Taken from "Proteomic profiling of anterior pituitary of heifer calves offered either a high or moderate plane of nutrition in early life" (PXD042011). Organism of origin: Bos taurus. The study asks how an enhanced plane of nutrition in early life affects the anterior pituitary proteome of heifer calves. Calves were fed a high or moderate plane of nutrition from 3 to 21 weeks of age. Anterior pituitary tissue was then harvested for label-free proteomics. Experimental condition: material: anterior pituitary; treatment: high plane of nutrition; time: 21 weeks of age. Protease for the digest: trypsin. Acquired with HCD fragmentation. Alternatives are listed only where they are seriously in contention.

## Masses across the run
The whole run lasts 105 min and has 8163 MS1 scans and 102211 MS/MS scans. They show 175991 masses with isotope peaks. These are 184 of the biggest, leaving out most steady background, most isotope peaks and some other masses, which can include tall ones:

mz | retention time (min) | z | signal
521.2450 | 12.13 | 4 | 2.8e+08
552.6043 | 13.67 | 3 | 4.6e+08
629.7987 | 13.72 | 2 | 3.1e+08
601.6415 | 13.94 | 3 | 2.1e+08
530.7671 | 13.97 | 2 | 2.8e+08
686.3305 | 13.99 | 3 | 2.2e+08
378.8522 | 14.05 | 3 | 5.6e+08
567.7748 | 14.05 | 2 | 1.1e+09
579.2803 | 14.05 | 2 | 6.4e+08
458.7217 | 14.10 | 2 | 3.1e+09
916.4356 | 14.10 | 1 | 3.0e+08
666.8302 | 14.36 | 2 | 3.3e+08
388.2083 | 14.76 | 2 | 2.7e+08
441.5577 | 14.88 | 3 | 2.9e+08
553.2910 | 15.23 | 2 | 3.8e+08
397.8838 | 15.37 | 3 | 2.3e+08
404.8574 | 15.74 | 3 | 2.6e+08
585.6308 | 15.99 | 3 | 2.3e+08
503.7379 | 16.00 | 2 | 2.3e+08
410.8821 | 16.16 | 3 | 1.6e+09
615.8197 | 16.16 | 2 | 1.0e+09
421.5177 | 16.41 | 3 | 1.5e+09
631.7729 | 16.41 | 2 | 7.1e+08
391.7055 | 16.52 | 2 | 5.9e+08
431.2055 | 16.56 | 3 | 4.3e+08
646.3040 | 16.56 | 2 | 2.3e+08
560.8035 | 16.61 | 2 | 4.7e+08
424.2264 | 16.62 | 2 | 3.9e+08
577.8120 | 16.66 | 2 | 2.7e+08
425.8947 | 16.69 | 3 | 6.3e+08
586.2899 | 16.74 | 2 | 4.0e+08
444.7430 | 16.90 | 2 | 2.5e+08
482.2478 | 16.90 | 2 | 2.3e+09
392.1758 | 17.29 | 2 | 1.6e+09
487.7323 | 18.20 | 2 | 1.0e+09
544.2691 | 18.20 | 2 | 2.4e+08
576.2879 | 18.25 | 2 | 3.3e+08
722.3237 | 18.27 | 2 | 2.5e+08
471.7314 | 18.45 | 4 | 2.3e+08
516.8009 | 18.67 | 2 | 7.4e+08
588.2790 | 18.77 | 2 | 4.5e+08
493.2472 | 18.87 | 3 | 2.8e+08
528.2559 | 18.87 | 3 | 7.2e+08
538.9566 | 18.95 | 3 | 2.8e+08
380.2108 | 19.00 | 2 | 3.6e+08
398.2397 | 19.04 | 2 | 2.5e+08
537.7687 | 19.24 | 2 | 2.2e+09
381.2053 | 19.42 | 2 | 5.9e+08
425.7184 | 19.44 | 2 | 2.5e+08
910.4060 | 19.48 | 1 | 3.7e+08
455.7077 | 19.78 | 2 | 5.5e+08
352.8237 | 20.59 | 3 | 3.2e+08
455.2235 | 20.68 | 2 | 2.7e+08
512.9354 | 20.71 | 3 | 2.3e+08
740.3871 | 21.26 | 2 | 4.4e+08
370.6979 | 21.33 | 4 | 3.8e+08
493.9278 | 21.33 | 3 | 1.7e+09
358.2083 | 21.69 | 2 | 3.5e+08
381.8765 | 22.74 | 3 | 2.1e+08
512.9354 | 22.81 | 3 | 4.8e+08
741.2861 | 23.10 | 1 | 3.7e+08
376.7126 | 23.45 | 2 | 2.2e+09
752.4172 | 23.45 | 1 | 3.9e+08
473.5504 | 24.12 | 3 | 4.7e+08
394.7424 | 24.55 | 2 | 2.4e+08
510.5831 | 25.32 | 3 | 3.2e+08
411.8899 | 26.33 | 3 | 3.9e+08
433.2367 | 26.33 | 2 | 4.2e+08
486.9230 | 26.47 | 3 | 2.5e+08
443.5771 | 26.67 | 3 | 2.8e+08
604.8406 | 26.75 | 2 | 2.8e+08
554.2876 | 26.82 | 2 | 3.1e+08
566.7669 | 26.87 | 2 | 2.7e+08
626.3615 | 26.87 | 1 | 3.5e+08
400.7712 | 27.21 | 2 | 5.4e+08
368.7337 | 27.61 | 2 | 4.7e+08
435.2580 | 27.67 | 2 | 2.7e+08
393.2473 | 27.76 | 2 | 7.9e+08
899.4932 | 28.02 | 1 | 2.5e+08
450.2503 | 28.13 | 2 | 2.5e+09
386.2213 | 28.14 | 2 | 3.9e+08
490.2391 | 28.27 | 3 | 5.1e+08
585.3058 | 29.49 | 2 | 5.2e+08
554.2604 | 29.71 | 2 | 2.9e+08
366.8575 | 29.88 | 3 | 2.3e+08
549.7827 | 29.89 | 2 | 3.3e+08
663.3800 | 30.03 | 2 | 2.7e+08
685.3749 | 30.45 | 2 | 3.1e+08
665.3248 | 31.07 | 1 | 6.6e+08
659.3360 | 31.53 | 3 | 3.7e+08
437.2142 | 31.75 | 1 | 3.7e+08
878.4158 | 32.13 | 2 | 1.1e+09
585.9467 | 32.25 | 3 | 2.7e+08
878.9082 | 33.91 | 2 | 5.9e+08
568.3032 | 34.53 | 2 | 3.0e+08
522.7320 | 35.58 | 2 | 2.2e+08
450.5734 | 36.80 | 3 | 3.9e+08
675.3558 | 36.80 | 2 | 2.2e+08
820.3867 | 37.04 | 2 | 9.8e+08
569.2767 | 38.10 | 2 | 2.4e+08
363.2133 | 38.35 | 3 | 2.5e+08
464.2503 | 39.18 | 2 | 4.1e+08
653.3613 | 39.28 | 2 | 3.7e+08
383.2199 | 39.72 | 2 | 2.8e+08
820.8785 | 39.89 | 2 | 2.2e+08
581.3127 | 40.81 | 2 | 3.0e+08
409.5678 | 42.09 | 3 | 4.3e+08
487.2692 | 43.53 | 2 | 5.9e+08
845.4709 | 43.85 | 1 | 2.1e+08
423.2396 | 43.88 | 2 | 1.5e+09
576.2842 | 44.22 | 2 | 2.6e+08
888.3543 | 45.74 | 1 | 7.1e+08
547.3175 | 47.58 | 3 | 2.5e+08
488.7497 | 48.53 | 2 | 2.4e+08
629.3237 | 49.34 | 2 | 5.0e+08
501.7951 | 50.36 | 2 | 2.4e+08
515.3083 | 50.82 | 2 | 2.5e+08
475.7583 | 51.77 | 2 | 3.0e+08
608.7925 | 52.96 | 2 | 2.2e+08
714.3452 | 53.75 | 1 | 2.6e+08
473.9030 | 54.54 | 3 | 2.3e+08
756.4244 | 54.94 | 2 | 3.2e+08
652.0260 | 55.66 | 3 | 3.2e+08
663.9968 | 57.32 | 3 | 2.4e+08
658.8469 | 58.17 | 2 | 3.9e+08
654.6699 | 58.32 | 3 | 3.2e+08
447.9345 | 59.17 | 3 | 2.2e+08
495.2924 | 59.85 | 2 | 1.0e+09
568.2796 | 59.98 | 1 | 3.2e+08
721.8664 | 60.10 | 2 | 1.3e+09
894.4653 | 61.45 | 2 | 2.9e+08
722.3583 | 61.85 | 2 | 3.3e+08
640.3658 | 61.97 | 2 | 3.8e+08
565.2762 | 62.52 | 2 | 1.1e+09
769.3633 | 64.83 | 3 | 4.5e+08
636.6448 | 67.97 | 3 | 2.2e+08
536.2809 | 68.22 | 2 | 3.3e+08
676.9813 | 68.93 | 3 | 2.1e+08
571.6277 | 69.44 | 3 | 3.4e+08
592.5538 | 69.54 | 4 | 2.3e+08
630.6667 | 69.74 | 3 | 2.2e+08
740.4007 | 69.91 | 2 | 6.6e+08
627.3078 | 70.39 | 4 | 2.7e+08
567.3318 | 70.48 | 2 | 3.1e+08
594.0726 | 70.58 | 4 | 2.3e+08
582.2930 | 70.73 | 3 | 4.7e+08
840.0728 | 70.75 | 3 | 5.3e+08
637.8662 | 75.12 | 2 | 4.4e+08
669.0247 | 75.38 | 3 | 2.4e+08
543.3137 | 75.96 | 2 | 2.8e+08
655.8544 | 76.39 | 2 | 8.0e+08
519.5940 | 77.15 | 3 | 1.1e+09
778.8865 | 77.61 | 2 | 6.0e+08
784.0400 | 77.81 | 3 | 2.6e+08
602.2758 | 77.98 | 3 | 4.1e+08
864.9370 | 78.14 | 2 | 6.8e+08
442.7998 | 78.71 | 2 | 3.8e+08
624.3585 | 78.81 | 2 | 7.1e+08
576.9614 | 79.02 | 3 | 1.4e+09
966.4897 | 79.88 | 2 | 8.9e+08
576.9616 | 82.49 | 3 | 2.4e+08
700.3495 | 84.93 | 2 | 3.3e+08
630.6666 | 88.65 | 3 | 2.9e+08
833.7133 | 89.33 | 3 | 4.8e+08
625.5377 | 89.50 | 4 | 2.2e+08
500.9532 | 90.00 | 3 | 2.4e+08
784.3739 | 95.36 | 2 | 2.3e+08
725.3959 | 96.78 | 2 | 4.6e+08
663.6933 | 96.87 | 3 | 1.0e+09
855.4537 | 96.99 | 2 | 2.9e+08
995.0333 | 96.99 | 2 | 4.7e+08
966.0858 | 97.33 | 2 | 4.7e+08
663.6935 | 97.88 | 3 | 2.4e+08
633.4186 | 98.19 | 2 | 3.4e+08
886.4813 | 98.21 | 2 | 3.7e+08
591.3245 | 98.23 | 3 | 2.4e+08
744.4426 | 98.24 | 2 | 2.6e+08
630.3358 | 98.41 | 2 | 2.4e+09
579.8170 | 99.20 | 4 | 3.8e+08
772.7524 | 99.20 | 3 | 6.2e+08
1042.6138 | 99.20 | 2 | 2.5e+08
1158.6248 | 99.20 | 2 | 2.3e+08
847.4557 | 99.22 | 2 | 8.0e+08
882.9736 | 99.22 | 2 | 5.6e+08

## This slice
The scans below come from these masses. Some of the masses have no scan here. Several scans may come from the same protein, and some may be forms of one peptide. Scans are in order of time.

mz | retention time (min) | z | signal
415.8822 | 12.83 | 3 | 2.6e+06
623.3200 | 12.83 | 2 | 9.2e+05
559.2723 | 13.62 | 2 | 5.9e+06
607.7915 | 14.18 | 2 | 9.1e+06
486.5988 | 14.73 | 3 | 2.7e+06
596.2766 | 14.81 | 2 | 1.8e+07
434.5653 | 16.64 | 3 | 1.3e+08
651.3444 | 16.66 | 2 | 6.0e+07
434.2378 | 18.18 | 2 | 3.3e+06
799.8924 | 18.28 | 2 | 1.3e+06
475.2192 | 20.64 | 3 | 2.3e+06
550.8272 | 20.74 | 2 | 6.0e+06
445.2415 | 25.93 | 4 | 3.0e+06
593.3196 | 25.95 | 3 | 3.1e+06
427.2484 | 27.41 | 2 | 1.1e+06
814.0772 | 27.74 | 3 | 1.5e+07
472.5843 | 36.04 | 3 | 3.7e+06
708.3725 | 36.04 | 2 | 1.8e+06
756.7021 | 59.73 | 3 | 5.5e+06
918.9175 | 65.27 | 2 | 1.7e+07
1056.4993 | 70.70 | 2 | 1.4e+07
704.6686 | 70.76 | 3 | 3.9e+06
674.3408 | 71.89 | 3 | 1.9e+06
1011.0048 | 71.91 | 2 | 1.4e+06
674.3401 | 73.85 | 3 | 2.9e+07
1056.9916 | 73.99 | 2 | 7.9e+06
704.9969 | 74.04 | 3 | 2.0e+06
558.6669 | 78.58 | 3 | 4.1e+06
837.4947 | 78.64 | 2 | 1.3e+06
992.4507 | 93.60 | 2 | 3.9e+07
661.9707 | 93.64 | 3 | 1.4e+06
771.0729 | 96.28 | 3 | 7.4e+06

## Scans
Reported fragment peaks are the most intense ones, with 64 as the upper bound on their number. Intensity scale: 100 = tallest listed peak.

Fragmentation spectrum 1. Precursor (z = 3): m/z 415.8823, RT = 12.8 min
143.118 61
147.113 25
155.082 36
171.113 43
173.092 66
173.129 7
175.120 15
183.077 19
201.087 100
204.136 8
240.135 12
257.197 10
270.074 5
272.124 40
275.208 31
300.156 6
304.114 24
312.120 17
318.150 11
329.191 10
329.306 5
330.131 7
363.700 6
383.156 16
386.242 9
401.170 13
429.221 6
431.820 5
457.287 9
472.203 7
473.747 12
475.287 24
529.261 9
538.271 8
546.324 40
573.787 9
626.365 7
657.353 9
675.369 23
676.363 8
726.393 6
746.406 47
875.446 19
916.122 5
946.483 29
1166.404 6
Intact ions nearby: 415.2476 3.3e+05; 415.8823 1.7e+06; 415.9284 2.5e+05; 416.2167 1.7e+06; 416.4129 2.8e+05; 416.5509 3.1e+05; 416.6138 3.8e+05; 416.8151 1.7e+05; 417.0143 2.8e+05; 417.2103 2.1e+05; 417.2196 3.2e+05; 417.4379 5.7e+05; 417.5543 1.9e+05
Ions assigned:
| m/z | ion |
|---|---|
| 147.113 | y1 |
| 275.208 | y2 |
| 475.287 | y4 |
| 546.324 | y5 |
| 675.369 | y6 |
| 746.406 | y7 |
| 875.446 | y8 |
| 946.483 | y9 |
| 473.747 | y9++ |
| 538.271 | y10++ |
| 573.787 | y11++ |
| 171.113 | b2 |
| 300.156 | b3 |
| 257.197 | y2-H2O |
| 386.242 | y3-H2O |
| 657.353 | y6-H2O |
| 429.221 | y8-H2O++ |
| 529.261 | y10-H2O++ |
| 143.118 | a2 |
| 173.092 | internal-AE-CO |
| 183.077 | internal-AE-H2O |
| 201.087 | internal-AE |
| 272.124 | internal-AEA |
| 312.120 | internal-EAE-H2O |
| 330.131 | internal-EAE |
| 401.170 | internal-AEAE |
Hits: {"VAEAEAEAAEKK": 0.99}
Source protein: Pro-opiomelanocortin (POMC, P01190)

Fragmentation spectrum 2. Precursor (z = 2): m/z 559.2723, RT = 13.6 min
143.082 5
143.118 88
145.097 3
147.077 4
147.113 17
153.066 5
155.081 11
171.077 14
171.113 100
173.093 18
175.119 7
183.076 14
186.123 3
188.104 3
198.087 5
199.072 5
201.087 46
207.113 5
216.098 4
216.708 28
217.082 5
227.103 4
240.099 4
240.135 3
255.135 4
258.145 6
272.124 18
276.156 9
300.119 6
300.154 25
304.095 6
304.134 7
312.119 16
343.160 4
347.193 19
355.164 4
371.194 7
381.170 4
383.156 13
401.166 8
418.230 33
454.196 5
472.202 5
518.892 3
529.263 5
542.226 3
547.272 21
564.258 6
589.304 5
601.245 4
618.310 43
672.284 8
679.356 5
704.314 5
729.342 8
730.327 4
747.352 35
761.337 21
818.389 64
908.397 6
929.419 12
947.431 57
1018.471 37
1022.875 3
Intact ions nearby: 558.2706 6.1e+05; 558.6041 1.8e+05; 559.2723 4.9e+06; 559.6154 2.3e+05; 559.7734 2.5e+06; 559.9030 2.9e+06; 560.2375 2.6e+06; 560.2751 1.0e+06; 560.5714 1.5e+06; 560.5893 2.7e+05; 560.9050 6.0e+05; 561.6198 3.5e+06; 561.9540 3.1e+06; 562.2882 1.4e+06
Relative to scan 1, the neutral mass is about 128.10 Da lighter. Shared peaks include that scan's b2, b3 and y1. Shifted by that mass: scan 1's y4 to 347.193 (y3 here), y5 to 418.230 (y4 here), y6 to 547.272 (y5 here), y7 to 618.310 (y6 here), y8 to 747.352 (y7 here).
Ions assigned:
| m/z | ion |
|---|---|
| 147.113 | y1 |
| 276.156 | y2 |
| 347.193 | y3 |
| 418.230 | y4 |
| 547.272 | y5 |
| 618.310 | y6 |
| 747.352 | y7 |
| 818.389 | y8 |
| 947.431 | y9 |
| 1018.471 | y10 |
| 171.113 | b2 |
| 300.154 | b3 |
| 371.194 | b4 |
| 258.145 | y2-H2O |
| 529.263 | y5-H2O |
| 729.342 | y7-H2O |
| 730.327 | y7-NH3 |
| 929.419 | y9-H2O |
| 143.118 | a2 |
| 143.082 | internal-AA |
| 173.093 | internal-AE-CO |
| 183.076 | internal-AE-H2O |
| 201.087 | internal-AE |
| 272.124 | internal-AEA |
| 343.160 | internal-AEAA |
| 401.166 | internal-AEAE |
Hits: {"VAEAEAEAAEK": 0.99}
Source protein: Pro-opiomelanocortin (POMC, P01190)

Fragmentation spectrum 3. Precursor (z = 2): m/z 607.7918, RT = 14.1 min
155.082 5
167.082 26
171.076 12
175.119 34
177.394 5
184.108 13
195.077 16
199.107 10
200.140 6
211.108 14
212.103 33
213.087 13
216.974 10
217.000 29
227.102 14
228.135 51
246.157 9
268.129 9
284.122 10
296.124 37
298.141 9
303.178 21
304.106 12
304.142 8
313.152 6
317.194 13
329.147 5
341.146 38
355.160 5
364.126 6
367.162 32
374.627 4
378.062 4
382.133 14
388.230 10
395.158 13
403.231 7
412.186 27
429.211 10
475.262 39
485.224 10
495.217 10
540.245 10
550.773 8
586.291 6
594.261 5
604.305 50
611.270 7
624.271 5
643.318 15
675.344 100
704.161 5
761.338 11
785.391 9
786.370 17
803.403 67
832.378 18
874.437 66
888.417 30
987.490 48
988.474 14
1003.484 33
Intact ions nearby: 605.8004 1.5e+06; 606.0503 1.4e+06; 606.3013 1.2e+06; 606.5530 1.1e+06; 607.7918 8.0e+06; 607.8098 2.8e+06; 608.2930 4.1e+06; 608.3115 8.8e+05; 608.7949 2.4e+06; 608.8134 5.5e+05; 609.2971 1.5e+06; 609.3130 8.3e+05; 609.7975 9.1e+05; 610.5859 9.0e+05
Ions assigned:
| m/z | ion |
|---|---|
| 175.119 | y1 |
| 246.157 | y2 |
| 317.194 | y3 |
| 388.230 | y4 |
| 475.262 | y5 |
| 604.305 | y6 |
| 675.344 | y7 |
| 803.403 | y8 |
| 874.437 | y9 |
| 1003.484 | y10 |
| 550.773 | y11++ |
| 212.103 | b2 |
| 341.146 | b3 |
| 412.186 | b4 |
| 540.245 | b5 |
| 586.291 | y6-H2O |
| 785.391 | y8-H2O |
| 786.370 | y8-NH3 |
| 429.211 | y9-NH3++ |
| 594.261 | b6-NH3 |
| 184.108 | a2 |
| 313.152 | a3 |
| 199.107 | internal-PE-CO |
| 227.102 | internal-PE |
| 298.141 | internal-PEA |
| 329.147 | internal-EAQ |
Hits: {"[Carbamidomethyl]-GPEAQAESAAAR": 0.90}
Source protein: Pro-opiomelanocortin (POMC, P01190)

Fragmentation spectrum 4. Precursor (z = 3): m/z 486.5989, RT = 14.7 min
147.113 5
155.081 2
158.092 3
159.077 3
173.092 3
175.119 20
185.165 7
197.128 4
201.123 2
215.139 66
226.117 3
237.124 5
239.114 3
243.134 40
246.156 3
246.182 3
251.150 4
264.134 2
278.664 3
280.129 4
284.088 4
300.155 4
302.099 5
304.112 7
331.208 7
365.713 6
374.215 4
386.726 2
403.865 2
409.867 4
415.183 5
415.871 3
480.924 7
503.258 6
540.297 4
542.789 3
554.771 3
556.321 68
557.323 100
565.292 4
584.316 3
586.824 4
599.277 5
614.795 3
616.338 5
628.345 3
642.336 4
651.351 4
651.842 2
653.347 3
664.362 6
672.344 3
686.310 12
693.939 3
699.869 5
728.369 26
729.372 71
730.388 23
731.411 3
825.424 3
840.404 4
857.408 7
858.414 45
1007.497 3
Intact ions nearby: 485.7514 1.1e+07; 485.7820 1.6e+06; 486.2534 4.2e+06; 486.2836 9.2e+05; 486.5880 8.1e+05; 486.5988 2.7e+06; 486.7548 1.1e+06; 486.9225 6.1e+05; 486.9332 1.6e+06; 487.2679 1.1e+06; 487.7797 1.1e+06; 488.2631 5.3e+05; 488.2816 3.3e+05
Ions assigned:
| m/z | ion |
|---|---|
| 175.119 | y1 |
| 246.156 | y2 |
| 374.215 | y3 |
| 503.258 | y4 |
| 616.338 | y5 |
| 386.726 | y6++ |
| 586.824 | y10++ |
| 651.351 | y11++ |
| 542.789 | b9++ |
| 642.336 | b11++ |
| 158.092 | y1-NH3 |
| 825.424 | b7-NH3 |
| 480.924 | prec-NH3+++ |
Hits: {"RELTGERLEQAR": 0.90}
Source protein: Pro-opiomelanocortin (POMC, P01190)

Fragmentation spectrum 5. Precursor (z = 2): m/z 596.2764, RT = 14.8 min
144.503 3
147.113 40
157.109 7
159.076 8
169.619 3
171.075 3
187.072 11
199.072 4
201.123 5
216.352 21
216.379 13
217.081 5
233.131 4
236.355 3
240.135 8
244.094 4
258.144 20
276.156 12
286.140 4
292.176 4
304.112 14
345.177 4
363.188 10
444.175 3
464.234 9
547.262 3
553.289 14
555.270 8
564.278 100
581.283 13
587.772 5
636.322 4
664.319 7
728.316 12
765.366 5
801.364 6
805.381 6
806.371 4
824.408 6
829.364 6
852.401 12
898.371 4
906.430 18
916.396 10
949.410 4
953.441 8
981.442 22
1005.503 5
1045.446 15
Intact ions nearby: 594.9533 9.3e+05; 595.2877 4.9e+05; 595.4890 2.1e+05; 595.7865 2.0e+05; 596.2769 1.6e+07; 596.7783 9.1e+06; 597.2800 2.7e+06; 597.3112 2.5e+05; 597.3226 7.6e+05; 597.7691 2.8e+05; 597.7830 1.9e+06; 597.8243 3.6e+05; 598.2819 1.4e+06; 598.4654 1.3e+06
Ions assigned:
| m/z | ion |
|---|---|
| 147.113 | y1 |
| 276.156 | y2 |
| 363.188 | y3 |
| 464.234 | y4 |
| 581.283 | b5 |
| 728.316 | b6 |
| 829.364 | b7 |
| 916.396 | b8 |
| 1045.446 | b9 |
| 258.144 | y2-H2O |
| 345.177 | y3-H2O |
| 664.319 | b6-CH4SO |
| 765.366 | b7-CH4SO |
| 852.401 | b8-CH4SO |
| 981.442 | b9-CH4SO |
| 292.176 | a2 |
| 553.289 | a5 |
| 564.278 | prec-CH4SO++ |
| 587.772 | prec-NH3++ |
Hits: {"RYGGFM[Oxidation]TSEK": 0.99}
Source protein: Pro-opiomelanocortin (POMC, P01190)

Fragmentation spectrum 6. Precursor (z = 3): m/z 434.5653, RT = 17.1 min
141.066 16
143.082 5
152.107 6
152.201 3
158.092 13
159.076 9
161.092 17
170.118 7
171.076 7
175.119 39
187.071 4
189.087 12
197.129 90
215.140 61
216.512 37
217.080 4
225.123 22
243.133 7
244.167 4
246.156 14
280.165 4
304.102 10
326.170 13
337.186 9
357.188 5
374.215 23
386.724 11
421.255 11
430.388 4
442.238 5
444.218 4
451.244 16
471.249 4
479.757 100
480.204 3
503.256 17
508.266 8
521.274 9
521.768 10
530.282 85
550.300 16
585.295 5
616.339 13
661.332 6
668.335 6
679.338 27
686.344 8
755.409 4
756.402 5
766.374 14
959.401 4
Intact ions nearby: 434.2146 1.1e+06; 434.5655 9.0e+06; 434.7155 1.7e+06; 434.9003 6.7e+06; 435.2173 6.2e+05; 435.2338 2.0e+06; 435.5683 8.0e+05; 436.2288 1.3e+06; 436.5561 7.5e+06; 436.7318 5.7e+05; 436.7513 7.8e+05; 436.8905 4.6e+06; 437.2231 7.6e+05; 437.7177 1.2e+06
Compared with scan 4, the neutral mass is about 156.10 Da lighter. Shared peaks include scan 4's y1, y2, y3, y4, y5 and y6++.
Ions assigned:
| m/z | ion |
|---|---|
| 175.119 | y1 |
| 246.156 | y2 |
| 374.215 | y3 |
| 503.256 | y4 |
| 616.339 | y5 |
| 386.724 | y6++ |
| 451.244 | y7++ |
| 479.757 | y8++ |
| 530.282 | y9++ |
| 243.133 | b2 |
| 686.344 | b6 |
| 158.092 | y1-NH3 |
| 357.188 | y3-NH3 |
| 755.409 | y6-NH3 |
| 442.238 | y7-H2O++ |
| 471.249 | y8-NH3++ |
| 521.274 | y9-H2O++ |
| 521.768 | y9-NH3++ |
| 225.123 | b2-H2O |
| 326.170 | b3-H2O |
| 668.335 | b6-H2O |
| 215.140 | a2 |
| 141.066 | internal-TG-H2O |
| 159.076 | internal-TG |
| 187.071 | internal-GE |
| 444.218 | internal-TGER |
Hits: {"ELTGERLEQAR": 0.99}
Source protein: Pro-opiomelanocortin (POMC, P01190)

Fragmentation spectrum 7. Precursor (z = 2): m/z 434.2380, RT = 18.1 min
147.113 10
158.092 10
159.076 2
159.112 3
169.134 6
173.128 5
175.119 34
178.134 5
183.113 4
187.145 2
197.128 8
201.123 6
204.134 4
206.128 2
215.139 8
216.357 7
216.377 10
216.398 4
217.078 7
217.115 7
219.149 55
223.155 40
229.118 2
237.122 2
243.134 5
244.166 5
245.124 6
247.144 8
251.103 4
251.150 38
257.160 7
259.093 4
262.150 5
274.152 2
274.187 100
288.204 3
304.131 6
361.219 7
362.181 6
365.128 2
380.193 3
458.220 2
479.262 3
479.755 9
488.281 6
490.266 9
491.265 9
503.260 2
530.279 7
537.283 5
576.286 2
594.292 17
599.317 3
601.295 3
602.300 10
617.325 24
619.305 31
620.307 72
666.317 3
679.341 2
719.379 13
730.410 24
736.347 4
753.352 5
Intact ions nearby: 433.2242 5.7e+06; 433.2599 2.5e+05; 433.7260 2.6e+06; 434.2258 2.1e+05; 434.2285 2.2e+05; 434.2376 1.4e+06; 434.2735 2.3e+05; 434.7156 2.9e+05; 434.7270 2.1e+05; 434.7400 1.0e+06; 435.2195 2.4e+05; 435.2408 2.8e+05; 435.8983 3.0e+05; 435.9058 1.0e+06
Ions assigned:
| m/z | ion |
|---|---|
| 175.119 | y1 |
| 274.187 | y2 |
| 488.281 | y4 |
| 617.325 | y5 |
| 730.410 | y6 |
| 251.150 | b2 |
| 380.193 | b3 |
| 479.262 | b4 |
| 594.292 | b5 |
| 158.092 | y1-NH3 |
| 257.160 | y2-NH3 |
| 599.317 | y5-H2O |
| 362.181 | b3-H2O |
| 223.155 | a2 |
| 201.123 | internal-EV-CO |
| 215.139 | internal-LE-CO |
| 229.118 | internal-EV |
| 243.134 | internal-LE |
Hits: {"HLEVDVR": 0.99}
Source protein: Inter-alpha-trypsin inhibitor heavy chain 2 (ITIH2, A0AAA9RW75)

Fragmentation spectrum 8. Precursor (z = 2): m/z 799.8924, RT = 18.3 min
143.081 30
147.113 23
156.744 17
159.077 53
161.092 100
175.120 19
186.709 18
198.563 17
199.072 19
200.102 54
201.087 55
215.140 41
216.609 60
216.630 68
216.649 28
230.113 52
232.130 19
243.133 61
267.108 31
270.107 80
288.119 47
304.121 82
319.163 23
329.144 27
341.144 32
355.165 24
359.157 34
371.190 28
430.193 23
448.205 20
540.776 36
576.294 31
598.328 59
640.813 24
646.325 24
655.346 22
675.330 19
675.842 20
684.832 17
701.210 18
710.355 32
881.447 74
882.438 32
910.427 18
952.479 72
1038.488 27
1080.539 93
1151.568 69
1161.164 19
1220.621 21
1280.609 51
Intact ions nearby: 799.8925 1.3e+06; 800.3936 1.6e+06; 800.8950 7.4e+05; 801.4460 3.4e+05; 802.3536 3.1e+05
Ions assigned:
| m/z | ion |
|---|---|
| 161.092 | y2 |
| 232.130 | y3 |
| 319.163 | y4 |
| 448.205 | y5 |
| 243.133 | b2 |
| 371.190 | b3 |
| 598.328 | b5 |
| 655.346 | b6 |
| 881.447 | b8 |
| 952.479 | b9 |
| 1080.539 | b10 |
| 540.776 | b10++ |
| 1151.568 | b11 |
| 576.294 | b11++ |
| 1280.609 | b12 |
| 640.813 | b12++ |
| 143.081 | y2-H2O |
| 430.193 | y5-H2O |
| 675.330 | b13-H2O++ |
| 215.140 | a2 |
| 159.077 | internal-SA |
| 200.102 | internal-QA |
| 201.087 | internal-EA |
| 230.113 | internal-SAA |
| 270.107 | internal-AES-H2O |
| 288.119 | internal-AES |
| 329.144 | internal-EQA |
| 359.157 | internal-AESA |
Hits: {"LEQARGPEAQAESAAA": 0.99}
Source protein: Pro-opiomelanocortin (POMC, P01190)

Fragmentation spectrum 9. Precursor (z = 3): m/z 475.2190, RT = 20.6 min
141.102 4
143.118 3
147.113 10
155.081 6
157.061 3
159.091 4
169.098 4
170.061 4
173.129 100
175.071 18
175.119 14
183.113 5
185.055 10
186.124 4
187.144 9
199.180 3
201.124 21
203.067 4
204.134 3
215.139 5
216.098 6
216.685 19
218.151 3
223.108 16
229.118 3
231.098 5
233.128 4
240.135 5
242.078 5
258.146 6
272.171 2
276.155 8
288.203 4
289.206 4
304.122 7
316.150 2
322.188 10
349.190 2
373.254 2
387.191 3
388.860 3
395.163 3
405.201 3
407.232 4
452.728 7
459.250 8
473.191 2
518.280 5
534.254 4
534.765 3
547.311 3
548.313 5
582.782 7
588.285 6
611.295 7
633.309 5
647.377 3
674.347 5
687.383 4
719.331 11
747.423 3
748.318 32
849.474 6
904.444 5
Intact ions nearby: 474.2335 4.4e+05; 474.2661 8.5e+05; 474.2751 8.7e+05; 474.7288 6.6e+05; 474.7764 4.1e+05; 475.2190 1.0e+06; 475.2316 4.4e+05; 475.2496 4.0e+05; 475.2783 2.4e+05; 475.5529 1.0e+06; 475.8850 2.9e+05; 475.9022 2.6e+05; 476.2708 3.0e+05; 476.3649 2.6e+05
Ions assigned:
| m/z | ion |
|---|---|
| 175.119 | y1 |
| 322.188 | y2 |
| 459.250 | y3 |
| 588.285 | y4 |
| 719.331 | y5 |
| 904.444 | y6 |
| 452.728 | y6++ |
| 534.254 | y7++ |
| 582.782 | y8++ |
| 388.860 | y8+++ |
| 611.295 | y9++ |
| 203.067 | b2 |
| 185.055 | b2-H2O |
| 242.078 | b3-H2O |
| 175.071 | a2 |
Hits: {"DSGPYK[Carbamidomethyl]MEHFR": 0.75, "anything else": 0.25}
Source protein: Pro-opiomelanocortin (POMC, P01190), if the peptide is right

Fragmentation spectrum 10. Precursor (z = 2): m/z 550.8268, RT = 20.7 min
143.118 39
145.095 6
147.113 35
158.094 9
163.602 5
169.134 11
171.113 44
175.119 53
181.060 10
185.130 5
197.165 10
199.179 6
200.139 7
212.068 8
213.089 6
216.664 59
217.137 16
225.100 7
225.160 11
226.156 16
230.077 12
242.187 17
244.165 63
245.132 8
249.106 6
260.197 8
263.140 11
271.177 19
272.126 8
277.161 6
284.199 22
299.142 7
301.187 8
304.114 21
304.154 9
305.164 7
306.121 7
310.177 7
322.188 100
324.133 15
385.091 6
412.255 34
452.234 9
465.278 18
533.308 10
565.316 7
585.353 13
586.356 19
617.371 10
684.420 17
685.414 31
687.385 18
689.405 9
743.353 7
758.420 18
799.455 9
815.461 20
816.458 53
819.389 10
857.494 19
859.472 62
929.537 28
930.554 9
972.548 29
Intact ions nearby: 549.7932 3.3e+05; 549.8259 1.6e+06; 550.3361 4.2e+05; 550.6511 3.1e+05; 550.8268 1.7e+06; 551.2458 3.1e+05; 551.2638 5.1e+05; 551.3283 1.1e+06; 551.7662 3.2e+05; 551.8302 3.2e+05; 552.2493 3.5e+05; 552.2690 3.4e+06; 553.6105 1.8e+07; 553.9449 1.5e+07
Ions assigned:
| m/z | ion |
|---|---|
| 147.113 | y1 |
| 244.165 | y2 |
| 412.255 | y4 |
| 687.385 | y6 |
| 758.420 | y7 |
| 859.472 | y8 |
| 972.548 | y9 |
| 242.187 | b2 |
| 689.405 | b6 |
| 857.494 | b8 |
| 226.156 | y2-H2O |
| 225.160 | b2-NH3 |
Hits: {"KLTAFQPAPK": 0.99}
Source protein: Pyrroline-5-carboxylate reductase 1, mitochondrial (PYCR1, Q58DT4)

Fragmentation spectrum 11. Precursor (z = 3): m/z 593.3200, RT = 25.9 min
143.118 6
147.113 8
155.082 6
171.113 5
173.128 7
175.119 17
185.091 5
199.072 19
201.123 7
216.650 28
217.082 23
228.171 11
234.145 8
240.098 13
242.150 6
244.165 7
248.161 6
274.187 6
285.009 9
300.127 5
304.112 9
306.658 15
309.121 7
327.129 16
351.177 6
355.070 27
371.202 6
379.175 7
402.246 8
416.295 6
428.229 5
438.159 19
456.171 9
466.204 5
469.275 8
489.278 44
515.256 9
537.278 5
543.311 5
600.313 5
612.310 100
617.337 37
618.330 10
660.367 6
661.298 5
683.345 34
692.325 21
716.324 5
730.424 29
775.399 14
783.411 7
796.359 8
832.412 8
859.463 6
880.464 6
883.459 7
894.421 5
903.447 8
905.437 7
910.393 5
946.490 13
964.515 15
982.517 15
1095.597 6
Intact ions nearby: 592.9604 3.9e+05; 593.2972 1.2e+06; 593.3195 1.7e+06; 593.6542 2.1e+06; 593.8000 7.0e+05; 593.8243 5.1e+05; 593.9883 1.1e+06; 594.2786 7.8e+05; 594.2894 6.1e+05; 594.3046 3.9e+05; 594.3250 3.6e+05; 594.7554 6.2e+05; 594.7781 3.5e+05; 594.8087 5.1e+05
Ions assigned:
| m/z | ion |
|---|---|
| 147.113 | y1 |
| 234.145 | y2 |
| 371.202 | y3 |
| 428.229 | y4 |
| 515.256 | y5 |
| 612.310 | y6 |
| 306.658 | y6++ |
| 683.345 | y7 |
| 883.459 | y9 |
| 228.171 | b2 |
| 543.311 | b5 |
| 982.517 | b10 |
| 1095.597 | b11 |
| 964.515 | b10-H2O |
| 379.175 | internal-PSGH |
| 466.204 | internal-PSGHS |
Hits: {"VKLDSPPGTSLAPSGHSK": 0.99}
Source protein: Pyrroline-5-carboxylate reductase 1, mitochondrial (PYCR1, Q58DT4)

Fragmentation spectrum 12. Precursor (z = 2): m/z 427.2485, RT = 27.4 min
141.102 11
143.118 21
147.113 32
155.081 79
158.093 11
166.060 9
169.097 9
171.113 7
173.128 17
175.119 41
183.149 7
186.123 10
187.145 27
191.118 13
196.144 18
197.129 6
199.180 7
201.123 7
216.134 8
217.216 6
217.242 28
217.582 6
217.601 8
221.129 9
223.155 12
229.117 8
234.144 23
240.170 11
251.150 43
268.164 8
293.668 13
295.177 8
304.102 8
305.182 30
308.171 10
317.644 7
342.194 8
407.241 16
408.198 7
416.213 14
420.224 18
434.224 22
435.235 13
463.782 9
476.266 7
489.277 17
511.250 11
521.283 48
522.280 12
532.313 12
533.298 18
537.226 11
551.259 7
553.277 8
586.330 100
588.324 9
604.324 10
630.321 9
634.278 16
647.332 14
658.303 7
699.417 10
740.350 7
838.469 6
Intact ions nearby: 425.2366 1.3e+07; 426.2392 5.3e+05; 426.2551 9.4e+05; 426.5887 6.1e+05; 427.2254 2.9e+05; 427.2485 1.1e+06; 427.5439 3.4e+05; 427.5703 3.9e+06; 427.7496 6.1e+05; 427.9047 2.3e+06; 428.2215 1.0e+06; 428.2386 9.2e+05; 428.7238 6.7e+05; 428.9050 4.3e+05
Ions assigned:
| m/z | ion |
|---|---|
| 175.119 | y1 |
| 489.277 | y5 |
| 586.330 | y6 |
| 293.668 | y6++ |
| 699.417 | y7 |
| 155.081 | b2 |
| 268.164 | b3 |
| 158.093 | y1-NH3 |
| 240.170 | a3 |
Hits: {"GPLPSGGLR": 0.95}
Source protein: Papilin (PAPLN, A0AAA9RVQ1)

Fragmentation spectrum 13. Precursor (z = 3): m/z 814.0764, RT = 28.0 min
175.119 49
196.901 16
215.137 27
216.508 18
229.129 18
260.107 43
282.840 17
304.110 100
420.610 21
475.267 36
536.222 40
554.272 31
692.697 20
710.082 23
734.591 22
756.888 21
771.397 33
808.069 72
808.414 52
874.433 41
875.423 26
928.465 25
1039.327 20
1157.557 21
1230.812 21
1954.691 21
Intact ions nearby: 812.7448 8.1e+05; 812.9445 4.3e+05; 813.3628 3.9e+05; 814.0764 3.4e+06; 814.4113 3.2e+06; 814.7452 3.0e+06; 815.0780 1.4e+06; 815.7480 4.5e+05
Compared with scan 3, the neutral mass is about 1225.64 Da heavier. The peaks in common include scan 3's y1, y5 and y9.
Ions assigned:
| m/z | ion |
|---|---|
| 175.119 | y1 |
| 475.267 | y5 |
| 874.433 | y9 |
| 1157.557 | y12 |
| 756.888 | y15++ |
| 928.465 | b8 |
| 229.129 | y2-NH3 |
| 215.137 | a2 |
| 808.069 | prec-H2O+++ |
| 808.414 | prec-NH3+++ |
Hits: {"ELTGERLEQARGPEAQAESAAAR": 0.60, "anything else": 0.40}
Source protein: Pro-opiomelanocortin (POMC, P01190), if the peptide is right

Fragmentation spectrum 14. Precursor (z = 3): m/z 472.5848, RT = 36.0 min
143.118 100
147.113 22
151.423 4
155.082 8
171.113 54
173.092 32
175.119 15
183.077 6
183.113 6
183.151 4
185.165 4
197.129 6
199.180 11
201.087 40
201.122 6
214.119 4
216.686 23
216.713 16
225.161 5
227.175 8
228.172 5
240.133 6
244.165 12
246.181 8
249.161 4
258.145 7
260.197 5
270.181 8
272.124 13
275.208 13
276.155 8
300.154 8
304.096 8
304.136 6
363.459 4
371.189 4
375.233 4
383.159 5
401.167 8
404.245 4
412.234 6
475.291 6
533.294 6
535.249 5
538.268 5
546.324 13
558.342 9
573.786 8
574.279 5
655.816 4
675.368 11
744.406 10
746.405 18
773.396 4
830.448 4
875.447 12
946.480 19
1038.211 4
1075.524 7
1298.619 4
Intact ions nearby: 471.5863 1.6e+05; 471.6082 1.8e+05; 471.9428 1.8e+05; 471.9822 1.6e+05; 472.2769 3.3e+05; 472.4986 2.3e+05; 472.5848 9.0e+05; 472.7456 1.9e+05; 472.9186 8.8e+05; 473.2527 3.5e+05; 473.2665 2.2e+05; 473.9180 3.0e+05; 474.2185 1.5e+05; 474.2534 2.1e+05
Against scan 1, this peptide measures about 170.11 Da heavier. The peaks in common include scan 1's y4, y5, y6, y7, y8, y9, y10++ and y11++.
Ions assigned:
| m/z | ion |
|---|---|
| 147.113 | y1 |
| 275.208 | y2 |
| 475.291 | y4 |
| 546.324 | y5 |
| 675.368 | y6 |
| 746.405 | y7 |
| 875.447 | y8 |
| 946.480 | y9 |
| 1075.524 | y10 |
| 538.268 | y10++ |
| 573.786 | y11++ |
| 171.113 | b2 |
| 270.181 | b3 |
| 143.118 | a2 |
| 173.092 | internal-AE-CO |
| 183.077 | internal-AE-H2O |
| 201.087 | internal-AE |
| 240.133 | internal-EK-H2O |
| 258.145 | internal-EK |
| 272.124 | internal-AEA |
| 300.154 | internal-VAE |
| 371.189 | internal-VAEA |
| 401.167 | internal-AEAE |
Hits: {"GLVAEAEAEAAEKK": 0.99}
Source protein: Pro-opiomelanocortin (POMC, P01190)

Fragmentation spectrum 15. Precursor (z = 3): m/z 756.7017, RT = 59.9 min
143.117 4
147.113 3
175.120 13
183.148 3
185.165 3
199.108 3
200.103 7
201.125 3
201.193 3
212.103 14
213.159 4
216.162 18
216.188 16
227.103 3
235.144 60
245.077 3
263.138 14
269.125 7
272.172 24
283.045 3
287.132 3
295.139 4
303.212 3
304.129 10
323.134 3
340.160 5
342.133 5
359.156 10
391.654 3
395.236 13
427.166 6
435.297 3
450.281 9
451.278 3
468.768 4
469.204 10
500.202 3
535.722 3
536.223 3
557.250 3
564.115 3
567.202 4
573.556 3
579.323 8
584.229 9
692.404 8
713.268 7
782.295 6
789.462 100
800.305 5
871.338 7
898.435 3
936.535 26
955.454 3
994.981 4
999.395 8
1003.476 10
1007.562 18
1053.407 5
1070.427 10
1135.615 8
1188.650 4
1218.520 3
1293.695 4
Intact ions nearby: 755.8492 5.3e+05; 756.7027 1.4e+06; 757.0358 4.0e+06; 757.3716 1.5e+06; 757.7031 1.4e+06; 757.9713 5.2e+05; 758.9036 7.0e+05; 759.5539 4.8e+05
Ions assigned:
| m/z | ion |
|---|---|
| 175.120 | y1 |
| 303.212 | y2 |
| 450.281 | y3 |
| 579.323 | y4 |
| 692.404 | y5 |
| 789.462 | y6 |
| 395.236 | y6++ |
| 936.535 | y7 |
| 468.768 | y7++ |
| 1007.562 | y8 |
| 1135.615 | y9 |
| 1293.695 | y11 |
| 1003.476 | y18++ |
| 263.138 | b2 |
| 1188.650 | y10-H2O |
| 994.981 | y18-NH3++ |
| 235.144 | a2 |
| 200.103 | internal-AQ |
| 212.103 | internal-PN |
| 245.077 | internal-ED |
| 269.125 | internal-PNG |
| 287.132 | internal-SAQ |
| 340.160 | internal-PNGA |
| 469.204 | internal-PNGAE |
| 584.229 | internal-PNGAED |
Hits: {"VYPNGAEDESAQAFPLEFKR": 0.99}
Source protein: Pro-opiomelanocortin (POMC, P01190)

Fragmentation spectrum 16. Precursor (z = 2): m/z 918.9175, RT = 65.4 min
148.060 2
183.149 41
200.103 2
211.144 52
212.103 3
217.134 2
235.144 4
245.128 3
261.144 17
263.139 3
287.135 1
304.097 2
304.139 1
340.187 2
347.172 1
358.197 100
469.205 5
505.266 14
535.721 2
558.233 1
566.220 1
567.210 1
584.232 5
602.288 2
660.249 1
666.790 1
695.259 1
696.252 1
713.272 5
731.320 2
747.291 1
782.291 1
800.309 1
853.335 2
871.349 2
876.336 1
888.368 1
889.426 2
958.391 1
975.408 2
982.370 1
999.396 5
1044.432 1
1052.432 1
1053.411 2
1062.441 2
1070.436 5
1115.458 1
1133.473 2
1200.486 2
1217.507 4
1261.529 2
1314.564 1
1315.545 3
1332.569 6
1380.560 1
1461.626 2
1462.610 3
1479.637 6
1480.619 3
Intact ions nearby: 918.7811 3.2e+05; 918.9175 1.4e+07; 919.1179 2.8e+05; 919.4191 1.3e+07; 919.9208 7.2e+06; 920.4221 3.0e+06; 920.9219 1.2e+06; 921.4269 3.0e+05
Against scan 15, this peptide measures about 431.26 Da lighter. Shared peaks include scan 15's b2. Moved by the same mass: that scan's y4 to 148.060 (y1 here), y5 to 261.144 (y2 here), y6 to 358.197 (y3 here), y7 to 505.266 (y4 here).
Ions assigned:
| m/z | ion |
|---|---|
| 148.060 | y1 |
| 261.144 | y2 |
| 358.197 | y3 |
| 505.266 | y4 |
| 263.139 | b2 |
| 602.288 | b6 |
| 975.408 | b9 |
| 1062.441 | b10 |
| 1133.473 | b11 |
| 1261.529 | b12 |
| 1332.569 | b13 |
| 1479.637 | b14 |
| 340.187 | y3-H2O |
| 245.128 | b2-H2O |
| 1044.432 | b10-H2O |
| 1115.458 | b11-H2O |
| 1314.564 | b13-H2O |
| 1315.545 | b13-NH3 |
| 1461.626 | b14-H2O |
| 1462.610 | b14-NH3 |
| 235.144 | a2 |
| 183.149 | internal-PL-CO |
| 200.103 | internal-AQ |
| 211.144 | internal-PL |
| 212.103 | internal-PN |
| 287.135 | internal-SAQ |
| 347.172 | internal-QAF |
| 469.205 | internal-PNGAE |
| 584.232 | internal-PNGAED |
Hits: {"VYPNGAEDESAQAFPLE": 0.99}
Source protein: Pro-opiomelanocortin (POMC, P01190)

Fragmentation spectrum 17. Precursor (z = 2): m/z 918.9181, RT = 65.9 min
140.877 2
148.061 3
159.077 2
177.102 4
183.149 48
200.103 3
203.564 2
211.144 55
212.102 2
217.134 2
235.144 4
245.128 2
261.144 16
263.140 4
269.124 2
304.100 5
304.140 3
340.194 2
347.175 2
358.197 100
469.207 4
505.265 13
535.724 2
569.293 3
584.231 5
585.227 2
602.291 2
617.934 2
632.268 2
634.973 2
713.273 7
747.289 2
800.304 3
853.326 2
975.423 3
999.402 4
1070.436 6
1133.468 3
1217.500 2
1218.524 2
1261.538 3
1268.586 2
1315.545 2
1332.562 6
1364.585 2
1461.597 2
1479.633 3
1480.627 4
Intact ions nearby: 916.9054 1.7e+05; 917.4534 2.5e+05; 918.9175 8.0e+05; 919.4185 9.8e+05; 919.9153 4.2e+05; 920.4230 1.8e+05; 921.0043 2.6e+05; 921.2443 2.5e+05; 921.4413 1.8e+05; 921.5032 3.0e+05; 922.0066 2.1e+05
Same precursor as scan 16. Shared peaks include that scan's b11, b12, b13, b14, y1, y2, y3 and y4.
Ions assigned:
| m/z | ion |
|---|---|
| 148.061 | y1 |
| 261.144 | y2 |
| 358.197 | y3 |
| 505.265 | y4 |
| 263.140 | b2 |
| 602.291 | b6 |
| 975.423 | b9 |
| 1133.468 | b11 |
| 1261.538 | b12 |
| 1332.562 | b13 |
| 1479.633 | b14 |
| 1218.524 | y11-NH3 |
| 245.128 | b2-H2O |
| 1315.545 | b13-NH3 |
| 235.144 | a2 |
| 159.077 | internal-SA |
| 183.149 | internal-PL-CO |
| 200.103 | internal-AQ |
| 211.144 | internal-PL |
| 212.102 | internal-PN |
| 269.124 | internal-PNG |
| 469.207 | internal-PNGAE |
| 584.231 | internal-PNGAED |
| 1480.627 | b14 isotope |
Hits: {"VYPNGAEDESAQAFPLE": 0.99}
Source protein: Pro-opiomelanocortin (POMC, P01190)

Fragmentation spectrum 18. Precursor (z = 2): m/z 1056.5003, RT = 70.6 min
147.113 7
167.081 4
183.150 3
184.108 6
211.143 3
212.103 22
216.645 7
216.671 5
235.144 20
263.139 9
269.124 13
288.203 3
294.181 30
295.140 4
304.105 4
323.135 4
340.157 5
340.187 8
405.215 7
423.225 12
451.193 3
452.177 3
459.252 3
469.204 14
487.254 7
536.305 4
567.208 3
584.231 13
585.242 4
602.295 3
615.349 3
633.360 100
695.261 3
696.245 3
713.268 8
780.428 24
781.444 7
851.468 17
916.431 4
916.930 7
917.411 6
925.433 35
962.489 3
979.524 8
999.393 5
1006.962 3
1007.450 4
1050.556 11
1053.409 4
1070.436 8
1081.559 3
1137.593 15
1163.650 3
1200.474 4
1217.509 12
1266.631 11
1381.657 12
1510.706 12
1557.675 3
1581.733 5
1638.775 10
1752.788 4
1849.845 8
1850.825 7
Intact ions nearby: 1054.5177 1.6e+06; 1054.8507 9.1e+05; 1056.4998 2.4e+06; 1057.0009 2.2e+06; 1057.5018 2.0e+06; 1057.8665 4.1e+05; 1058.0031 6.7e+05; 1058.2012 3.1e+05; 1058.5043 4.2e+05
Against scan 15, the neutral mass is about 156.10 Da lighter. Shared peaks include that scan's b2. Shifted by that mass: scan 15's y2 to 147.113 (y1 here), y3 to 294.181 (y2 here), y4 to 423.225 (y3 here), y5 to 536.305 (y4 here), y6 to 633.360 (y5 here).
Ions assigned:
| m/z | ion |
|---|---|
| 147.113 | y1 |
| 294.181 | y2 |
| 423.225 | y3 |
| 536.305 | y4 |
| 633.360 | y5 |
| 780.428 | y6 |
| 851.468 | y7 |
| 979.524 | y8 |
| 1050.556 | y9 |
| 1137.593 | y10 |
| 1266.631 | y11 |
| 1381.657 | y12 |
| 1510.706 | y13 |
| 1581.733 | y14 |
| 1638.775 | y15 |
| 1752.788 | y16 |
| 1849.845 | y17 |
| 925.433 | y17++ |
| 1006.962 | y18++ |
| 263.139 | b2 |
| 602.295 | b6 |
| 405.215 | y3-H2O |
| 615.349 | y5-H2O |
| 962.489 | y8-NH3 |
| 916.431 | y17-H2O++ |
| 916.930 | y17-NH3++ |
| 235.144 | a2 |
| 183.150 | internal-PL-CO |
| 184.108 | internal-PN-CO |
| 211.143 | internal-PL |
| 212.103 | internal-PN |
| 269.124 | internal-PNG |
| 340.187 | internal-PLE |
| 469.204 | internal-PNGAE |
| 487.254 | internal-FPLE |
| 584.231 | internal-PNGAED |
Hits: {"VYPNGAEDESAQAFPLEFK": 0.99}
Source protein: Pro-opiomelanocortin (POMC, P01190)

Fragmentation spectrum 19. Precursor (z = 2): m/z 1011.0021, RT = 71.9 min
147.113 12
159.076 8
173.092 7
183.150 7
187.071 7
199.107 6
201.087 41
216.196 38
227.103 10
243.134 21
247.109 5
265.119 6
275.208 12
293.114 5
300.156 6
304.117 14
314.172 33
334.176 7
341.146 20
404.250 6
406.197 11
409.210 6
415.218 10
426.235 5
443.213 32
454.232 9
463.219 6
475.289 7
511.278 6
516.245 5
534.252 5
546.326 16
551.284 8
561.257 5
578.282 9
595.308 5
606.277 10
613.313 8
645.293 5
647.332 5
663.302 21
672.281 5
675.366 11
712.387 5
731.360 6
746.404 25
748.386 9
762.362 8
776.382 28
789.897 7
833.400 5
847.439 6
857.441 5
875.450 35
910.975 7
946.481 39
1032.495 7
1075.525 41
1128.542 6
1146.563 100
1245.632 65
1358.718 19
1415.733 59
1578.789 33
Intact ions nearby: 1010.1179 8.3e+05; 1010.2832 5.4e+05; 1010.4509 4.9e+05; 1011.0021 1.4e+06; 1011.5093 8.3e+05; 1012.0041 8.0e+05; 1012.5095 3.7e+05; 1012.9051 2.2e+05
Compared with scan 14, the neutral mass is about 605.26 Da heavier. The peaks in common include that scan's y1, y2, y4, y5, y6 and y7. Moved by the same mass: scan 14's b2 to 776.382 (b7 here), b3 to 875.450 (b8 here).
Ions assigned:
| m/z | ion |
|---|---|
| 147.113 | y1 |
| 275.208 | y2 |
| 404.250 | y3 |
| 475.289 | y4 |
| 546.326 | y5 |
| 675.366 | y6 |
| 746.404 | y7 |
| 1245.632 | y12 |
| 1358.718 | y13 |
| 1415.733 | y14 |
| 1578.789 | y15 |
| 789.897 | y15++ |
| 910.975 | y17++ |
| 201.087 | b2 |
| 314.172 | b3 |
| 443.213 | b4 |
| 606.277 | b5 |
| 663.302 | b6 |
| 776.382 | b7 |
| 875.450 | b8 |
| 946.481 | b9 |
| 1075.525 | b10 |
| 1146.563 | b11 |
| 645.293 | b6-H2O |
| 857.441 | b8-H2O |
| 1128.542 | b11-H2O |
| 173.092 | a2 |
| 415.218 | a4 |
| 578.282 | a5 |
| 748.386 | a7 |
| 243.134 | internal-EL |
| 265.119 | internal-EY-CO |
| 293.114 | internal-EY |
| 300.156 | internal-VAE |
| 334.176 | internal-YGL |
| 406.197 | internal-LEY |
| 463.219 | internal-LEYG |
Hits: {"AELEYGLVAEAEAEAAEKK": 0.90}
Source protein: Pro-opiomelanocortin (POMC, P01190)

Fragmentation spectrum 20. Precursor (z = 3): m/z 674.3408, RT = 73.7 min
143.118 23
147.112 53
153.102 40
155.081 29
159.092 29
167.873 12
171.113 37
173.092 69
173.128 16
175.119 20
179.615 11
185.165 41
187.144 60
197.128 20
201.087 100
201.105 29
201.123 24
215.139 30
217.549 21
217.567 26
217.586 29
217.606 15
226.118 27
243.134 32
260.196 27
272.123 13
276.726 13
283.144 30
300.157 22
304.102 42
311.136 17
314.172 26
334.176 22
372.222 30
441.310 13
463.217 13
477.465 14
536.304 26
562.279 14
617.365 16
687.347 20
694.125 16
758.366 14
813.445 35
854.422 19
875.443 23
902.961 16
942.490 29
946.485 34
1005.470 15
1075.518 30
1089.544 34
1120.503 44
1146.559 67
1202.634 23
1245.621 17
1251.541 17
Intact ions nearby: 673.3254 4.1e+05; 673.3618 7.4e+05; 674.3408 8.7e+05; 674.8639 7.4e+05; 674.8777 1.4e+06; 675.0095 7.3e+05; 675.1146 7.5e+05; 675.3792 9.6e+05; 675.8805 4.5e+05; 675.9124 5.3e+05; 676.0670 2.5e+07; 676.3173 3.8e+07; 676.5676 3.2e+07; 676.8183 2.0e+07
The same neutral mass as scan 19, at another charge, but 2 min later. Shared peaks include that scan's b2, b3, b8, b9, b10, b11, y1 and y12.
Ions assigned:
| m/z | ion |
|---|---|
| 147.112 | y1 |
| 1245.621 | y12 |
| 854.422 | y16++ |
| 201.087 | b2 |
| 314.172 | b3 |
| 875.443 | b8 |
| 946.485 | b9 |
| 1075.518 | b10 |
| 1146.559 | b11 |
| 758.366 | b7-H2O |
| 173.092 | a2 |
| 272.123 | internal-AEA |
| 334.176 | internal-YGL |
| 463.217 | internal-LEYG |
Hits: {"AELEYGLVAEAEAEAAEKK": 0.90}
Source protein: Pro-opiomelanocortin (POMC, P01190)

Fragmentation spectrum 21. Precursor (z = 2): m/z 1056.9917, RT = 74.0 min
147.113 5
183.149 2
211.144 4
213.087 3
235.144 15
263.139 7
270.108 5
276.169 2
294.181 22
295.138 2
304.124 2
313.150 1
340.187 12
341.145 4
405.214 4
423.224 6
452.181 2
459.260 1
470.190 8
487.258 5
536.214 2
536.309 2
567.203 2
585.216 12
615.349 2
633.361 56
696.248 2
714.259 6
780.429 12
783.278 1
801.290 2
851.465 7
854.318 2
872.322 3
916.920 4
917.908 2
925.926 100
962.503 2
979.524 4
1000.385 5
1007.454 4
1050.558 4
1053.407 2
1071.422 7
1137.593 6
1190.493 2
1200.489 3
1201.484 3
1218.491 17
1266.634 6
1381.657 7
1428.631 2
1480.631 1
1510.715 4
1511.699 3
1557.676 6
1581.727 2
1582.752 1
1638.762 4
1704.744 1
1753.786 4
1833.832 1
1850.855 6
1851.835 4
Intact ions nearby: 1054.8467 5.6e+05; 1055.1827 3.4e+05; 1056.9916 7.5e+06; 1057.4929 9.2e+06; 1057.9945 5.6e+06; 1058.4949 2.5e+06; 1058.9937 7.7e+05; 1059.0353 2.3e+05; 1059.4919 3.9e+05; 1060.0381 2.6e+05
Compared with scan 18, this peptide measures about 0.98 Da heavier. Recurring here: scan 18's y7, y8, y9, y10, y11, y12, y13 and y15. Moved by the same mass, divided by the ion's charge: that scan's y16 to 1753.786, y17 to 1850.855, y17++ to 925.926, y18++ to 1007.454.
Ions assigned:
| m/z | ion |
|---|---|
| 147.113 | y1 |
| 294.181 | y2 |
| 423.224 | y3 |
| 536.309 | y4 |
| 633.361 | y5 |
| 780.429 | y6 |
| 851.465 | y7 |
| 979.524 | y8 |
| 1050.558 | y9 |
| 1137.593 | y10 |
| 1266.634 | y11 |
| 1381.657 | y12 |
| 1510.715 | y13 |
| 1638.762 | y15 |
| 1753.786 | y16 |
| 1850.855 | y17 |
| 925.926 | y17++ |
| 1007.454 | y18++ |
| 263.139 | b2 |
| 1480.631 | b14 |
| 276.169 | y2-H2O |
| 405.214 | y3-H2O |
| 615.349 | y5-H2O |
| 962.503 | y8-NH3 |
| 1833.832 | y17-NH3 |
| 916.920 | y17-H2O++ |
| 235.144 | a2 |
| 183.149 | internal-PL-CO |
| 211.144 | internal-PL |
| 213.087 | internal-PN[Deamidated] |
| 270.108 | internal-PN[Deamidated]G |
| 340.187 | internal-PLE |
| 341.145 | internal-PN[Deamidated]GA |
| 470.190 | internal-PN[Deamidated]GAE |
| 487.258 | internal-FPLE |
| 585.216 | internal-PN[Deamidated]GAED |
Hits: {"VYPN[Deamidated]GAEDESAQAFPLEFK": 0.98}
Source protein: Pro-opiomelanocortin (POMC, P01190)

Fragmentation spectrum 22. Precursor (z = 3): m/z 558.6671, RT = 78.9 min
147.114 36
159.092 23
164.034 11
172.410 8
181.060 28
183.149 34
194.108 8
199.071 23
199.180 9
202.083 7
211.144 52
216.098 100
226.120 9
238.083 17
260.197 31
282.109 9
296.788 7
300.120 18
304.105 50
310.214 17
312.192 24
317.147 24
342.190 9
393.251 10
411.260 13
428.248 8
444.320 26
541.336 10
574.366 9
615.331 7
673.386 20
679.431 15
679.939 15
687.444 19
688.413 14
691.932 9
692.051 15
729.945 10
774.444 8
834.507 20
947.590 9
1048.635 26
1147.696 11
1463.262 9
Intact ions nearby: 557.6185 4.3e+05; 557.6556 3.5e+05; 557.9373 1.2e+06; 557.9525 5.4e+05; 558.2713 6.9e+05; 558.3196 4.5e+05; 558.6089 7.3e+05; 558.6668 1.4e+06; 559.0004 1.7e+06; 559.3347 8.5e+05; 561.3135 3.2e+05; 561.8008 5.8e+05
Ions assigned:
| m/z | ion |
|---|---|
| 147.114 | y1 |
| 260.197 | y2 |
| 444.320 | y4 |
| 687.444 | y6 |
| 834.507 | y7 |
| 947.590 | y8 |
| 1048.635 | y9 |
| 1147.696 | y10 |
| 574.366 | y10++ |
| 679.431 | y12++ |
| 729.945 | y13++ |
| 216.098 | b2 |
| 317.147 | b3 |
| 199.071 | b2-NH3 |
| 300.120 | b3-NH3 |
| 183.149 | internal-PL-CO |
| 211.144 | internal-PL |
| 310.214 | internal-PLV |
| 312.192 | internal-TPL |
| 411.260 | internal-TPLV |
| 428.248 | internal-KN[Deamidated]AI |
Hits: {"SQTPLVTLFKN[Deamidated]AIIK": 0.98}
Source protein: Pro-opiomelanocortin (POMC, P01190)

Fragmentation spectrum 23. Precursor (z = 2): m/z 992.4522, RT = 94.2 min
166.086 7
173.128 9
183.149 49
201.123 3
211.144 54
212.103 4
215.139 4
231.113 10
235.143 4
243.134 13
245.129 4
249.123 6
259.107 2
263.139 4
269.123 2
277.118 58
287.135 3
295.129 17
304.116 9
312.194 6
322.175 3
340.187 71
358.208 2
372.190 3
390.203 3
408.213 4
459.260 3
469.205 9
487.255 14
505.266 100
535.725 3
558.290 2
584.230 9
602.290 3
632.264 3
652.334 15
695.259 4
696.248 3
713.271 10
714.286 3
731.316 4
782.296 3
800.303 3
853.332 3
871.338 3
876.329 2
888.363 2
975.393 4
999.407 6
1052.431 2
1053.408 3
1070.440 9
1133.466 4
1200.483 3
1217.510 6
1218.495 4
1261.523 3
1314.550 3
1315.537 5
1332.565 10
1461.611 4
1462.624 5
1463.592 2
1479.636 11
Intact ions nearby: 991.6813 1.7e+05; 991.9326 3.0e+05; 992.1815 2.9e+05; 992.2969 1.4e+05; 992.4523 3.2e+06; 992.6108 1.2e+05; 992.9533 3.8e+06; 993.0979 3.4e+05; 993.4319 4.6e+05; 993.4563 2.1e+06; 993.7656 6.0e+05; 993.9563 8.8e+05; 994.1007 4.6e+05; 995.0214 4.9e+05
Compared with scan 18, the neutral mass is about 128.10 Da lighter. Recurring here: scan 18's b2 and b6. Moved by the same mass: that scan's y2 to 166.086 (y1 here), y3 to 295.129 (y2 here), y4 to 408.213 (y3 here), y5 to 505.266 (y4 here), y6 to 652.334 (y5 here).
Ions assigned:
| m/z | ion |
|---|---|
| 166.086 | y1 |
| 295.129 | y2 |
| 408.213 | y3 |
| 505.266 | y4 |
| 652.334 | y5 |
| 263.139 | b2 |
| 602.290 | b6 |
| 975.393 | b9 |
| 1133.466 | b11 |
| 1261.523 | b12 |
| 1332.565 | b13 |
| 1479.636 | b14 |
| 277.118 | y2-H2O |
| 390.203 | y3-H2O |
| 487.255 | y4-H2O |
| 245.129 | b2-H2O |
| 1314.550 | b13-H2O |
| 1315.537 | b13-NH3 |
| 1461.611 | b14-H2O |
| 1462.624 | b14-NH3 |
| 235.143 | a2 |
| 183.149 | internal-PL-CO |
| 211.144 | internal-PL |
| 212.103 | internal-PN |
| 215.139 | internal-LE-CO |
| 243.134 | internal-LE |
| 269.123 | internal-PNG |
| 287.135 | internal-SAQ |
| 322.175 | internal-PLE-H2O |
| 340.187 | internal-PLE |
| 469.205 | internal-PNGAE |
| 584.230 | internal-PNGAED |
Hits: {"VYPNGAEDESAQAFPLEF": 0.99}
Source protein: Pro-opiomelanocortin (POMC, P01190)

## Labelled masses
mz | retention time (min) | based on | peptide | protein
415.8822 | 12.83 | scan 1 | VAEAEAEAAEKK | POMC
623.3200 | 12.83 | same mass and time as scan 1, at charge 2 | VAEAEAEAAEKK | POMC
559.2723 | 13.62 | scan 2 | VAEAEAEAAEK | POMC
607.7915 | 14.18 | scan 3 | [Carbamidomethyl]-GPEAQAESAAAR | POMC
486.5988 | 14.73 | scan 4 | RELTGERLEQAR | POMC
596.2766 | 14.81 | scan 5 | RYGGFM[Oxidation]TSEK | POMC
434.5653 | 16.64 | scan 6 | ELTGERLEQAR | POMC
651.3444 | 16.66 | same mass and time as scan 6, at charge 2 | ELTGERLEQAR | POMC
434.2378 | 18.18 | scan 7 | HLEVDVR | ITIH2
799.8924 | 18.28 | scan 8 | LEQARGPEAQAESAAA | POMC
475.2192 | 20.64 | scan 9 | DSGPYK[Carbamidomethyl]MEHFR (uncertain) | POMC, if the peptide is right
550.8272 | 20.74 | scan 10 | KLTAFQPAPK | PYCR1
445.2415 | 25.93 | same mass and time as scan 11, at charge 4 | VKLDSPPGTSLAPSGHSK | PYCR1
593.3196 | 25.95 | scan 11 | VKLDSPPGTSLAPSGHSK | PYCR1
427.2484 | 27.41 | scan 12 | GPLPSGGLR | PAPLN
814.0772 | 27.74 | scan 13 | ELTGERLEQARGPEAQAESAAAR (uncertain) | POMC, if the peptide is right
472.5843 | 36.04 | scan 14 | GLVAEAEAEAAEKK | POMC
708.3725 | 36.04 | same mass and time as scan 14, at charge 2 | GLVAEAEAEAAEKK | POMC
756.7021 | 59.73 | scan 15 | VYPNGAEDESAQAFPLEFKR | POMC
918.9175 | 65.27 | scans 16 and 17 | VYPNGAEDESAQAFPLE | POMC
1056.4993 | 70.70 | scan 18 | VYPNGAEDESAQAFPLEFK | POMC
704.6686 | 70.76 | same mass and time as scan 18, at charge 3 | VYPNGAEDESAQAFPLEFK | POMC
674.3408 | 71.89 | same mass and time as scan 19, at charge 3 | AELEYGLVAEAEAEAAEKK | POMC
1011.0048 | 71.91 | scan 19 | AELEYGLVAEAEAEAAEKK | POMC
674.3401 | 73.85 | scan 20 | AELEYGLVAEAEAEAAEKK | POMC
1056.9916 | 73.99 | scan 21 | VYPN[Deamidated]GAEDESAQAFPLEFK | POMC
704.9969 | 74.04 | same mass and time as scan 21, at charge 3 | VYPN[Deamidated]GAEDESAQAFPLEFK | POMC
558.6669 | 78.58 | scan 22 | SQTPLVTLFKN[Deamidated]AIIK | POMC
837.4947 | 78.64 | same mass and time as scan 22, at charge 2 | SQTPLVTLFKN[Deamidated]AIIK | POMC
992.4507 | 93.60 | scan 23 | VYPNGAEDESAQAFPLEF | POMC
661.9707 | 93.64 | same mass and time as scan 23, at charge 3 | VYPNGAEDESAQAFPLEF | POMC
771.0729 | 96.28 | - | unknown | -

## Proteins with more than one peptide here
- Scans 1, 2, 3, 4, 5, 6, 8, 14, 15, 16, 17, 18, 19, 20, 21, 22 and 23: 14 peptides of Pro-opiomelanocortin (POMC, P01190). These scans cover residues 153-214 and 234-258 of its 265 residues. Scans 9 and 13 may belong here too.
- Scans 10 and 11: 2 peptides of Pyrroline-5-carboxylate reductase 1, mitochondrial (PYCR1, Q58DT4). These scans cover residues 107-116 and 290-307 of its 320 residues.